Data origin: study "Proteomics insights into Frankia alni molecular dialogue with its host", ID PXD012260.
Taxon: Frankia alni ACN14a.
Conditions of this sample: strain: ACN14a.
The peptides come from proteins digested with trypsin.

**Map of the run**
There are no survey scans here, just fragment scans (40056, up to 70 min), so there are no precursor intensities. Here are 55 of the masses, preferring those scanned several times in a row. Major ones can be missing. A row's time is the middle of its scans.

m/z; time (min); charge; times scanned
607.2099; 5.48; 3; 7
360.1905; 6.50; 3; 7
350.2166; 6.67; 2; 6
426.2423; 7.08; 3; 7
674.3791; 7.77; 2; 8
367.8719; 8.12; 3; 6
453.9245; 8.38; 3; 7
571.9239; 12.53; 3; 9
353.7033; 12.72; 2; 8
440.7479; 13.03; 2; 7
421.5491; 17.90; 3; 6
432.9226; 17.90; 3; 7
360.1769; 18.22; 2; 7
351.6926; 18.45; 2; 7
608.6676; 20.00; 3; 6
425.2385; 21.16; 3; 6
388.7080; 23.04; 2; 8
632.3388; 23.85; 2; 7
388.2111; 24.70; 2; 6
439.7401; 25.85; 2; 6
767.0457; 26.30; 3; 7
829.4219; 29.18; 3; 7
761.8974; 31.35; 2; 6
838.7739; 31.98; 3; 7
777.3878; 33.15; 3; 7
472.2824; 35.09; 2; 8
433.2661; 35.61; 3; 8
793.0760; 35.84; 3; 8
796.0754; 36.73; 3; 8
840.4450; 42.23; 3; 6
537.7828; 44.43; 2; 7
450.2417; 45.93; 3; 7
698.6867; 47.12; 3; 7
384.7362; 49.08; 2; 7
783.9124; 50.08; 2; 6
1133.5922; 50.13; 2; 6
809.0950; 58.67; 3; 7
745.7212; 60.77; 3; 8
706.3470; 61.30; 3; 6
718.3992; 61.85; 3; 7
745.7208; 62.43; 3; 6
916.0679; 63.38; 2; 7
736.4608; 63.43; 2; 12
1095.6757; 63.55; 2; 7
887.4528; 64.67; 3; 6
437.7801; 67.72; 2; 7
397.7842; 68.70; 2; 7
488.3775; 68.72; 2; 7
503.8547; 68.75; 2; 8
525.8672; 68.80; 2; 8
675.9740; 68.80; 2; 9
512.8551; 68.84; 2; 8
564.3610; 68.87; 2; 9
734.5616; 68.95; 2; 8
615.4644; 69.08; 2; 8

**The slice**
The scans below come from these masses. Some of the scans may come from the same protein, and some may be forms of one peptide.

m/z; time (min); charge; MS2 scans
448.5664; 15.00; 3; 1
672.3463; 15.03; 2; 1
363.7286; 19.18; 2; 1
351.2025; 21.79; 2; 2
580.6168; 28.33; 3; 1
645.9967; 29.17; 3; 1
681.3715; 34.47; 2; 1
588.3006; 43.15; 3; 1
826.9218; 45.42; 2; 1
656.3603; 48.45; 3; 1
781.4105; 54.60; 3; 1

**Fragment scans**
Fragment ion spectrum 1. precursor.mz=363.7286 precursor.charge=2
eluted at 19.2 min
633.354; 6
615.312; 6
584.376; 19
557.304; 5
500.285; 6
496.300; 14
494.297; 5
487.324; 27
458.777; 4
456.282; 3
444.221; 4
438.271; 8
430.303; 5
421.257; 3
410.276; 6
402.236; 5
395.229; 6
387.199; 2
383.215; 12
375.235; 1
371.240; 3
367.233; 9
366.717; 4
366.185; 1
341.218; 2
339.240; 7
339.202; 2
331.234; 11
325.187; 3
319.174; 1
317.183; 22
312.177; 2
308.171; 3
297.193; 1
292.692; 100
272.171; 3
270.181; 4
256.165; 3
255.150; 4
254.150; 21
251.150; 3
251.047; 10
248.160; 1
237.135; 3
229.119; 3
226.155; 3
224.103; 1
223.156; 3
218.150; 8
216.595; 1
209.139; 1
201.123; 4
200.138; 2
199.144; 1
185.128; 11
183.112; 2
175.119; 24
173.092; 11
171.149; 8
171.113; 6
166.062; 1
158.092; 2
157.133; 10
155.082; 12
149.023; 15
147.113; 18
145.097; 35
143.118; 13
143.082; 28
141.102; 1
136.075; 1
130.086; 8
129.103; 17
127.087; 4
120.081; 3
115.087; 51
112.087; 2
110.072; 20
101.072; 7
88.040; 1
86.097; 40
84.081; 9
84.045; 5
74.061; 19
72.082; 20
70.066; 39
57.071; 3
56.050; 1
Fragment assignments: 147.11 = y1; 218.15 = y2; 331.23 = y3; 430.30 = y4; 487.32 = y5; 584.38 = y6; 292.69 = y6++; 143.08 = b2; 129.10 = y1-H2O; 130.09 = y1-NH3; 200.14 = y2-H2O; 201.12 = y2-NH3; 115.09 = a2; 127.09 = internal PG-CO; 155.08 = internal PG; 157.13 = internal LA-CO; 185.13 = internal LA; 254.15 = internal PGV; 270.18 = internal GVL; 325.19 = internal APGV; 341.22 = internal GVLA; 367.23 = internal PGVL; 438.27 = internal PGVLA; 70.07 = immonium P; 72.08 = immonium V; 84.08 = immonium K-NH3; 86.10 = immonium L/I
Putative peptide: AAPGVLAK, 0.99

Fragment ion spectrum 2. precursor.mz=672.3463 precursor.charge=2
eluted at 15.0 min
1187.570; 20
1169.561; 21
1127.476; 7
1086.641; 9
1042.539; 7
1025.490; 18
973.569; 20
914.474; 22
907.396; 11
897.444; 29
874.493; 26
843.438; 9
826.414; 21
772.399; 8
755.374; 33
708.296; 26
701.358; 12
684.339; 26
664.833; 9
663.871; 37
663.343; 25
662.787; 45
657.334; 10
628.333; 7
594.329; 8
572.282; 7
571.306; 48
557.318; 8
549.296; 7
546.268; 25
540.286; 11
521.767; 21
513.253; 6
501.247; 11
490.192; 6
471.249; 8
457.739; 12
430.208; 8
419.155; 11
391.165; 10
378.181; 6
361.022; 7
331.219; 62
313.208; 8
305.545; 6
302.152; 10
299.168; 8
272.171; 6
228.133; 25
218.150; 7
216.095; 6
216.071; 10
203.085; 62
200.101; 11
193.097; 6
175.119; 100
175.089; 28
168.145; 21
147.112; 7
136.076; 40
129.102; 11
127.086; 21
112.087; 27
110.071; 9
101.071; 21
Fragment assignments: 175.12 = y1; 331.22 = y2; 557.32 = y4; 701.36 = y6; 772.40 = y7; 843.44 = y8; 914.47 = y9; 457.74 = y9++; 1042.54 = y10; 521.77 = y10++; 571.31 = y11++; 203.09 = b2; 302.15 = b3; 430.21 = b4; 501.25 = b5; 572.28 = b6; 1169.56 = b12; 313.21 = y2-H2O; 540.29 = y4-NH3; 684.34 = y6-NH3; 755.37 = y7-NH3; 826.41 = y8-NH3; 897.44 = y9-NH3; 1025.49 = y10-NH3; 513.25 = y10-NH3++; 175.09 = a2; 663.34 = precursor-H2O++; 200.10 = internal QA; 216.10 = internal AGS; 228.13 = internal VQ; 299.17 = internal VQA; 101.07 = immonium Q; 112.09 = immonium R-NH3
Putative peptide: AMVQAAAGSPERR, 0.99

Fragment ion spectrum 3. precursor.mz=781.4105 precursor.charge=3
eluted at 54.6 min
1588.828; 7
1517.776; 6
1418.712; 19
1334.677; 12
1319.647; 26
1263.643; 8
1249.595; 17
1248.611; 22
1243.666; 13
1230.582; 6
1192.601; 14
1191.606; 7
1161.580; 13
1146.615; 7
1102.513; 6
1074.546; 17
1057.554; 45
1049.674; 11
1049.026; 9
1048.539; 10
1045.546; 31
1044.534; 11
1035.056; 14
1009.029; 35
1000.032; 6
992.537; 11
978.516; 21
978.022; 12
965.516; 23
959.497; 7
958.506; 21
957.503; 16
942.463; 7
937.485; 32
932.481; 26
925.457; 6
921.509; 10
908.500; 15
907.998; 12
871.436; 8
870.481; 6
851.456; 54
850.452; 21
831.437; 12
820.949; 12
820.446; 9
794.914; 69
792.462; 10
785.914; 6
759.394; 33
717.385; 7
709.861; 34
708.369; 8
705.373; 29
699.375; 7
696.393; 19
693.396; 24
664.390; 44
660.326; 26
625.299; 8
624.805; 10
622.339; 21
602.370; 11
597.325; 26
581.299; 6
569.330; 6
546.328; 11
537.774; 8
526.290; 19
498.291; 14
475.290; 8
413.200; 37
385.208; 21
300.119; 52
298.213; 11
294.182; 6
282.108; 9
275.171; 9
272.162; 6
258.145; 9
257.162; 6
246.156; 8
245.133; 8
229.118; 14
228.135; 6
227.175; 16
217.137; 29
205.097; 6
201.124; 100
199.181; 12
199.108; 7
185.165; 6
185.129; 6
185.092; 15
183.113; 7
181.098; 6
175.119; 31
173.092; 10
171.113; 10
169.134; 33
Fragment assignments: 175.12 = y1; 246.16 = y2; 664.39 = y6; 850.45 = y8; 937.49 = y9; 1074.55 = y10; 537.77 = y10++; 1161.58 = y11; 581.30 = y11++; 1248.61 = y12; 624.81 = y12++; 1319.65 = y13; 660.33 = y13++; 1418.71 = y14; 709.86 = y14++; 1517.78 = y15; 759.39 = y15++; 1588.83 = y16; 794.91 = y16++; 851.46 = y17++; 908.00 = y18++; 965.52 = y19++; 1009.03 = y20++; 1057.55 = y21++; 705.37 = y21+++; 229.12 = b2; 413.20 = b4; 1049.03 = b21++; 785.91 = y16-H2O++; 1000.03 = y20-H2O++; 1048.54 = y21-H2O++; 201.12 = a2; 385.21 = a4; 171.11 = internal AV; 185.09 = internal PS; 185.13 = internal LA; 199.18 = internal LL-CO; 227.18 = internal LL; 258.15 = internal VAS; 282.11 = internal PSD-H2O; 298.21 = internal LLA; 300.12 = internal PSD; 526.29 = internal PSDLL; 597.33 = internal PSDLLA; 908.50 = y18++ isotope
Putative peptide: DIPSDLLAVVASSHSGEPAHLAR, 0.99

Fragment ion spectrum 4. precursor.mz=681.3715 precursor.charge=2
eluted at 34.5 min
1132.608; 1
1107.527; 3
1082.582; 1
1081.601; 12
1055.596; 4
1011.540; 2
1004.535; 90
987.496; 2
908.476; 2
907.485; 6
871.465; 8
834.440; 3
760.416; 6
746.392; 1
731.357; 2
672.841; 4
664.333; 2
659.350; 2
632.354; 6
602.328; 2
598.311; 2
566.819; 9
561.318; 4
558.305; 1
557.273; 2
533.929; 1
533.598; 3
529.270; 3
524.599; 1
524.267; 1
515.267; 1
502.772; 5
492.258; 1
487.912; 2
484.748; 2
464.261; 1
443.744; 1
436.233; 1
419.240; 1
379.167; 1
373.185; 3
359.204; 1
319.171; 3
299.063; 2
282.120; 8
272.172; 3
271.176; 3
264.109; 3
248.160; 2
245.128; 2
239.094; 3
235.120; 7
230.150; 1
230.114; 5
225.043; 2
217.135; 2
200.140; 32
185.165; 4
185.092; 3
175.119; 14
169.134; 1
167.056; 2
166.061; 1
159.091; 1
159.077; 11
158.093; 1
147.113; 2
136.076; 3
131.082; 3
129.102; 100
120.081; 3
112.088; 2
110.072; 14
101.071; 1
Fragment assignments: 175.12 = y1; 419.24 = y3; 561.32 = y5; 632.35 = y6; 760.42 = y7; 907.49 = y8; 1004.54 = y9; 502.77 = y9++; 566.82 = y10++; 159.08 = b2; 230.11 = b3; 602.33 = b6; 158.09 = y1-NH3; 271.18 = y2-NH3; 558.31 = y10-NH3++; 131.08 = a2; 373.19 = internal PFQ; 101.07 = immonium Q; 112.09 = immonium R-NH3; 120.08 = immonium F
Putative peptide: SAAKPFQAAAMLR, 0.99

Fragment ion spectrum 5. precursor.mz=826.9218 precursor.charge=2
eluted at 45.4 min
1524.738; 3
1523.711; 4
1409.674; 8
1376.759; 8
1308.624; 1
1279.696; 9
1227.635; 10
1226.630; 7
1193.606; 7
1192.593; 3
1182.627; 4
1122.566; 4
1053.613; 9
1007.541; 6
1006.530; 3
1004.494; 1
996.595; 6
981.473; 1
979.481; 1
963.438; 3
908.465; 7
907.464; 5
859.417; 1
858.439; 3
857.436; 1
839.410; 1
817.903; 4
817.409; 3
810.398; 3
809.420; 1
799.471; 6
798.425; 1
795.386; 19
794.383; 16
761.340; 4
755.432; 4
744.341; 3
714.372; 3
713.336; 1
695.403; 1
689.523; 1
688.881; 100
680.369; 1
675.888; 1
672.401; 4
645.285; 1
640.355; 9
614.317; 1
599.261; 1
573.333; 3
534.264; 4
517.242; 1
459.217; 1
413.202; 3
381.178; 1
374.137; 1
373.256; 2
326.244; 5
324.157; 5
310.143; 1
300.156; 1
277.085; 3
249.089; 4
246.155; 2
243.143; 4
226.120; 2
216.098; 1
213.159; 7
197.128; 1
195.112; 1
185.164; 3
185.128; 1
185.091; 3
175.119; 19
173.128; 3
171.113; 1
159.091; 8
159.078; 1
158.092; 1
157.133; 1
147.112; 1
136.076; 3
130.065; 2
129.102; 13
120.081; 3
Fragment assignments: 175.12 = y1; 373.26 = y3; 573.33 = y5; 672.40 = y6; 996.60 = y9; 1053.61 = y10; 1182.63 = y11; 1279.70 = y12; 640.36 = y12++; 1376.76 = y13; 688.88 = y13++; 277.09 = b2; 374.14 = b3; 158.09 = y1-NH3; 680.37 = y13-NH3++; 963.44 = b9-H2O; 249.09 = a2; 817.90 = precursor-H2O++; 171.11 = internal VA; 195.11 = internal PP; 226.12 = internal PQ; 300.16 = internal VAE; 324.16 = internal EPP; 381.18 = internal PPEG
Putative peptide: M(+15.99)EPPEGPQVVAEVVR, 0.99

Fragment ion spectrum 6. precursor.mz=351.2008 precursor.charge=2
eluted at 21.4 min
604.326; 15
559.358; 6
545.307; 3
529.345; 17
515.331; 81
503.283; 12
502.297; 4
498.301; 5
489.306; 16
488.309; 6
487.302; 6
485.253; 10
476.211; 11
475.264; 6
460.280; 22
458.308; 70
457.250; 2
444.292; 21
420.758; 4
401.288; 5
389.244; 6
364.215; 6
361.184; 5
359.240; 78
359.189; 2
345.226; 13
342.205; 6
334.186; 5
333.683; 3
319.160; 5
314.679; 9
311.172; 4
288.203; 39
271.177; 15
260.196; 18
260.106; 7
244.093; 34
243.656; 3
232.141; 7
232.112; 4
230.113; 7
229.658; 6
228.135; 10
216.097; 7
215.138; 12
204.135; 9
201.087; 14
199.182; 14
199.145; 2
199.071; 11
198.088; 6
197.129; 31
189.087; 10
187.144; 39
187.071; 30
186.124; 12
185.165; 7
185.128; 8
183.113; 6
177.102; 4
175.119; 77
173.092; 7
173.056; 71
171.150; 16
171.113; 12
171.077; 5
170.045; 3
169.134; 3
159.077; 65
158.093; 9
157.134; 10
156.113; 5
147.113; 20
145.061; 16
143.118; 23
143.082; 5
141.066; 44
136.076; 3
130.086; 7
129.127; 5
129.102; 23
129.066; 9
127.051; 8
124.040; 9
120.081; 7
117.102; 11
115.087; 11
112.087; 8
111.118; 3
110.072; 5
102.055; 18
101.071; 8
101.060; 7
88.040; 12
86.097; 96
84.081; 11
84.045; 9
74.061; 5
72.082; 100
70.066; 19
Fragment assignments: 175.12 = y1; 288.20 = y2; 359.24 = y3; 458.31 = y4; 229.66 = y4++; 529.35 = y5; 173.06 = b2; 244.09 = b3; 158.09 = y1-NH3; 271.18 = y2-NH3; 88.04 = a1; 145.06 = a2; 216.10 = a3; 228.14 = internal GAV; 72.08 = immonium V; 86.10 = immonium L/I; 112.09 = immonium R-NH3
Putative peptide: DGAVALR, 0.40 / GEGGILR, 0.20

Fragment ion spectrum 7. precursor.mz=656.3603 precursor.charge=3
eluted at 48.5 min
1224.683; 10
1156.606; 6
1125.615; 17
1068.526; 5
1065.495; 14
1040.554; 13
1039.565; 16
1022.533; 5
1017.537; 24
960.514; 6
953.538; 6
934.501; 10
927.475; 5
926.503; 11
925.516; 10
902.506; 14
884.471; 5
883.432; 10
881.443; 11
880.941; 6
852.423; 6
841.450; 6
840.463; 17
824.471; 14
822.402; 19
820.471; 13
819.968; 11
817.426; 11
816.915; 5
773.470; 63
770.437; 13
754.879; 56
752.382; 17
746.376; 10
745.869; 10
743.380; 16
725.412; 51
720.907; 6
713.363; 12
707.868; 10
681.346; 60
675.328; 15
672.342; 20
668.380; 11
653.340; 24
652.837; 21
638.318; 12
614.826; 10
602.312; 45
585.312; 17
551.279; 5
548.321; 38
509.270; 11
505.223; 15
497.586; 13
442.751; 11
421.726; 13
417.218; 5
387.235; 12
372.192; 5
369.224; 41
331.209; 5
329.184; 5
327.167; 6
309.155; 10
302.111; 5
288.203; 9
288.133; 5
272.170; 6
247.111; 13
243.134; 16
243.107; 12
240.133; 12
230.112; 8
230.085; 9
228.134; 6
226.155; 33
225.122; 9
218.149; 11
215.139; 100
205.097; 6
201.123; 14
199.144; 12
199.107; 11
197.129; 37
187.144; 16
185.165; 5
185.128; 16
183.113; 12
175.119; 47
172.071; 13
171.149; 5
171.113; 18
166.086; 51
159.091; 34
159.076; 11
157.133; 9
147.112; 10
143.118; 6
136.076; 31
Fragment assignments: 147.11 = y1; 840.46 = y8; 953.54 = y9; 1125.62 = y11; 1224.68 = y12; 926.50 = y19++; 172.07 = b2; 243.11 = b3; 841.45 = b9
Putative peptide: NGAEGVTLVATLDGHTVAIK selected as M+1, 0.45

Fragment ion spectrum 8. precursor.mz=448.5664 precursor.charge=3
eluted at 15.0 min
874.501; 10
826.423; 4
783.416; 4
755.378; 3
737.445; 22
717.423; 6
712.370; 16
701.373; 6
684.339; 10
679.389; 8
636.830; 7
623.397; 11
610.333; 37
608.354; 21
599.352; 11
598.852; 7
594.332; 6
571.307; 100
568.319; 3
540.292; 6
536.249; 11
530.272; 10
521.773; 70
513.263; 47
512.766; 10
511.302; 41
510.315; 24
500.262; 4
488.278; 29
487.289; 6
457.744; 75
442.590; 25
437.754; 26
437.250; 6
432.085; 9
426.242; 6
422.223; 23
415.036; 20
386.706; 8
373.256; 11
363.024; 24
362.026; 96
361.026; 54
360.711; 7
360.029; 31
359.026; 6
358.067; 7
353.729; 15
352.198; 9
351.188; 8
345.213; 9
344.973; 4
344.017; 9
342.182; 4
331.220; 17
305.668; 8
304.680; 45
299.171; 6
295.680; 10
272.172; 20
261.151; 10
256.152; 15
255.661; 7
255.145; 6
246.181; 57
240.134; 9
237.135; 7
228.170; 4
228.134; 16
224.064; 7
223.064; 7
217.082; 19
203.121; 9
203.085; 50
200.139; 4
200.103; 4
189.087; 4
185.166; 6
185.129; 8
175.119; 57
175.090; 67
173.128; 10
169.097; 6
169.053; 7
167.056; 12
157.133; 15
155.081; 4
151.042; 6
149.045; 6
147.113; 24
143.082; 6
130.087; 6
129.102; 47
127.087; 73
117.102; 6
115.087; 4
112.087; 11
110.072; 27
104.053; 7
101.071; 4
Same neutral mass as scan 2, in a different charge state and at about the same time. Shared peaks include scan 2's b2, y1, y2, y6, y9++, y10++ and y11++.
Fragment assignments: 175.12 = y1; 331.22 = y2; 701.37 = y6; 351.19 = y6++; 386.71 = y7++; 422.22 = y8++; 457.74 = y9++; 521.77 = y10++; 571.31 = y11++; 636.83 = y12++; 203.09 = b2; 540.29 = y4-NH3; 684.34 = y6-NH3; 342.18 = y6-H2O++; 755.38 = y7-NH3; 826.42 = y8-NH3; 512.77 = y10-H2O++; 513.26 = y10-NH3++; 175.09 = a2; 200.10 = internal AAG; 299.17 = internal VQA; 101.07 = immonium Q; 104.05 = immonium M; 112.09 = immonium R-NH3
Putative peptide: AMVQAAAGSPERR, 0.99

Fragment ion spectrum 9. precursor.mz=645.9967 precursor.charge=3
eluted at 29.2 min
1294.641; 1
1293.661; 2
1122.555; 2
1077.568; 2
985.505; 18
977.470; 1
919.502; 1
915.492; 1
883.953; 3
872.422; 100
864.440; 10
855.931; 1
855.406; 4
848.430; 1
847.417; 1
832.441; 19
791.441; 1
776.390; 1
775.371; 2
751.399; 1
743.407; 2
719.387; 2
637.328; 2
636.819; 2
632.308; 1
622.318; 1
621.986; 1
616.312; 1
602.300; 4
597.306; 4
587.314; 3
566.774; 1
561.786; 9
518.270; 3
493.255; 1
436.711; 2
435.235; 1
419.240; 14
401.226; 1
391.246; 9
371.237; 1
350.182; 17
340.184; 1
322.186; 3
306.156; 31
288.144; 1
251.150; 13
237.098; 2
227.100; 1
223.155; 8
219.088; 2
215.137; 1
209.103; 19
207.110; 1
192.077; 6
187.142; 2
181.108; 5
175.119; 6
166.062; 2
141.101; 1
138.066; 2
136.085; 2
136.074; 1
Fragment assignments: 175.12 = y1; 435.24 = y3; 751.40 = y14++; 864.44 = y16++; 622.32 = y17+++; 209.10 = b2; 306.16 = b3; 371.24 = y3-CH4SO; 587.31 = y5-CH4SO; 832.44 = y16-CH4SO++; 855.93 = y16-NH3++; 288.14 = b3-H2O; 872.42 = b17-H2O++; 181.11 = a2; 227.10 = internal PE; 340.18 = internal PEL
Putative peptide: AHPELVGGVGRPDTDLM(+15.99)R, 0.25

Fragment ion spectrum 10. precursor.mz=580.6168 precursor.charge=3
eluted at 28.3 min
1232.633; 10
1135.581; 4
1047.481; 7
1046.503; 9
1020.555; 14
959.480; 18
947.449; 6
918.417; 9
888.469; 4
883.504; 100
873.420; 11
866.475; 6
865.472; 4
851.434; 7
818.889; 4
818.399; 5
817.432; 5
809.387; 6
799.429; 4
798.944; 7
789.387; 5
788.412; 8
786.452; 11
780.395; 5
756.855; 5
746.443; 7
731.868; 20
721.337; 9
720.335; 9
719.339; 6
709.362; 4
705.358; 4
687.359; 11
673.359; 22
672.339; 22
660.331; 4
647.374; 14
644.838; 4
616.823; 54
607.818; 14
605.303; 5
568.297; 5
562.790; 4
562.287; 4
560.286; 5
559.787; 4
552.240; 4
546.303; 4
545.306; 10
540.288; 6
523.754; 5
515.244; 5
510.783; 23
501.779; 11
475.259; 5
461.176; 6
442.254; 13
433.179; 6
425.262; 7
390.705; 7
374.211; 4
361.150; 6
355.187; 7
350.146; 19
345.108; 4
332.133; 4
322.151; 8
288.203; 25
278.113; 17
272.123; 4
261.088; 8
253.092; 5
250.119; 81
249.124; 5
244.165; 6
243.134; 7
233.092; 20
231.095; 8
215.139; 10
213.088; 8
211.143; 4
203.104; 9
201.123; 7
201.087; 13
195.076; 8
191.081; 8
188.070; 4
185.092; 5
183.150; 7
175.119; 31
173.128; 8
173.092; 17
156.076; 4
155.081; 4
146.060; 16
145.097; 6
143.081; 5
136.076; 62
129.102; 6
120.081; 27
Fragment assignments: 175.12 = y1; 288.20 = y2; 545.31 = y4; 673.36 = y5; 786.45 = y6; 883.50 = y7; 442.25 = y7++; 1020.56 = y8; 510.78 = y8++; 1135.58 = y9; 568.30 = y9++; 1232.63 = y10; 616.82 = y10++; 731.87 = y12++; 278.11 = b2; 866.48 = y7-NH3; 501.78 = y8-H2O++; 559.79 = y9-NH3++; 607.82 = y10-H2O++; 672.34 = y11-H2O++; 261.09 = b2-NH3; 361.15 = b3-H2O; 250.12 = a2; 183.15 = internal PL-CO; 185.09 = internal PD-CO; 211.14 = internal PL; 213.09 = internal PD; 215.14 = internal EI-CO; 243.13 = internal EI; 253.09 = internal DH; 350.15 = internal PDH; 560.29 = internal PDHPL; 136.08 = immonium Y
Putative peptide: NYTEPDHPLQQEIR, 0.99

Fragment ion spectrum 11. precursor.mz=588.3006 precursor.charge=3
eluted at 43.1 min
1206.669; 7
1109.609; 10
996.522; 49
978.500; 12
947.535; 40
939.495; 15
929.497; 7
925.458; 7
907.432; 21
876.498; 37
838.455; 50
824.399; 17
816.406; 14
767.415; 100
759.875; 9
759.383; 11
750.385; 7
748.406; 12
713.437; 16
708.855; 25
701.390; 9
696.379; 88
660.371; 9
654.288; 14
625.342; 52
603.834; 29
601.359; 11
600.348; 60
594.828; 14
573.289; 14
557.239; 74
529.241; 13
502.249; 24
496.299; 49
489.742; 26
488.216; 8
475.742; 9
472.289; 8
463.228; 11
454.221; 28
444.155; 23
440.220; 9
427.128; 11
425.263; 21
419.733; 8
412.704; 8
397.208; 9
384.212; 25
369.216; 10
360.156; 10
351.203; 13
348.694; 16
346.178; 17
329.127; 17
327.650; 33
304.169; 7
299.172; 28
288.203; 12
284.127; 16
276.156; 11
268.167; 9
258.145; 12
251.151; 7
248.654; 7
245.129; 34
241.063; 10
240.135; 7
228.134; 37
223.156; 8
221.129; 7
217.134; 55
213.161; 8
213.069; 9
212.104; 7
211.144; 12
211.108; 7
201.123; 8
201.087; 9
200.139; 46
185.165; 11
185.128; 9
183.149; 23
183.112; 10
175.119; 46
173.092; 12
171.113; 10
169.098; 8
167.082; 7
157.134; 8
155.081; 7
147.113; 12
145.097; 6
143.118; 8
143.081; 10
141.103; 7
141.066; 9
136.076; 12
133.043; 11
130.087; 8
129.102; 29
Fragment assignments: 175.12 = y1; 288.20 = y2; 425.26 = y3; 496.30 = y4; 248.65 = y4++; 625.34 = y5; 696.38 = y6; 348.69 = y6++; 767.42 = y7; 384.21 = y7++; 838.46 = y8; 419.73 = y8++; 939.50 = y9; 996.52 = y10; 1109.61 = y11; 1206.67 = y12; 603.83 = y12++; 660.37 = y13++; 329.13 = b3; 444.16 = b4; 557.24 = b5; 654.29 = b6; 824.40 = b8; 304.17 = y5-H2O++; 750.39 = y7-NH3; 594.83 = y12-H2O++; 907.43 = b9-H2O; 133.04 = a1; 529.24 = a5; 141.10 = internal PA-CO; 143.08 = internal AA; 143.12 = internal LG-CO; 145.10 = internal TA-CO; 155.08 = internal TA-H2O; 169.10 = internal PA; 171.11 = internal LG; 173.09 = internal TA; 183.15 = internal LP-CO; 201.09 = internal AE; 211.14 = internal LP; 223.16 = internal HL-CO; 251.15 = internal HL; 268.17 = internal PLG; 284.13 = internal PAD; 369.22 = internal PLGT; 397.21 = internal PADL
Putative peptide: C(+57.02)PADLPLGTAAAEAHLR, 0.98
Probably co-isolated: NLAYLPAGVTR/2 at m/z 587.83, with 228.13 = b2; 299.17 = b3; 600.35 = y6; 876.50 = y8; 947.54 = y9

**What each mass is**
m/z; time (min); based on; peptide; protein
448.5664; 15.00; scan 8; AMVQAAAGSPERR; Asparaginase (Q0RSR6)
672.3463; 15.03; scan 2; AMVQAAAGSPERR; Asparaginase (Q0RSR6)
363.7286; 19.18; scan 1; AAPGVLAK; Asparaginase (Q0RSR6)
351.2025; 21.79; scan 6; DGAVALR (only a guess); Asparaginase (Q0RSR6), if the peptide is right
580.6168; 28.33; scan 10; NYTEPDHPLQQEIR; Asparaginase (Q0RSR6)
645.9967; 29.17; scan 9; AHPELVGGVGRPDTDLM(+15.99)R (only a guess); Asparaginase (Q0RSR6), if the peptide is right
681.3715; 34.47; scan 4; SAAKPFQAAAMLR; Asparaginase (Q0RSR6)
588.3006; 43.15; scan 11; C(+57.02)PADLPLGTAAAEAHLR; Asparaginase (Q0RSR6)
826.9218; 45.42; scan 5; M(+15.99)EPPEGPQVVAEVVR; Asparaginase (Q0RSR6)
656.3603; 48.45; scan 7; NGAEGVTLVATLDGHTVAIK selected as M+1 (only a guess); Asparaginase (Q0RSR6), if the peptide is right
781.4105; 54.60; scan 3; DIPSDLLAVVASSHSGEPAHLAR; Asparaginase (Q0RSR6)

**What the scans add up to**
- Scans 1, 2, 3, 4, 5, 8, 10 and 11: 7 peptides of Asparaginase (FRAAL0720, Q0RSR6). These scans cover residues 1-15, 56-68, 79-101, 118-134, 166-179, 216-228 and 253-260 of its 343 residues. Scans 6, 7 and 9 may belong here too.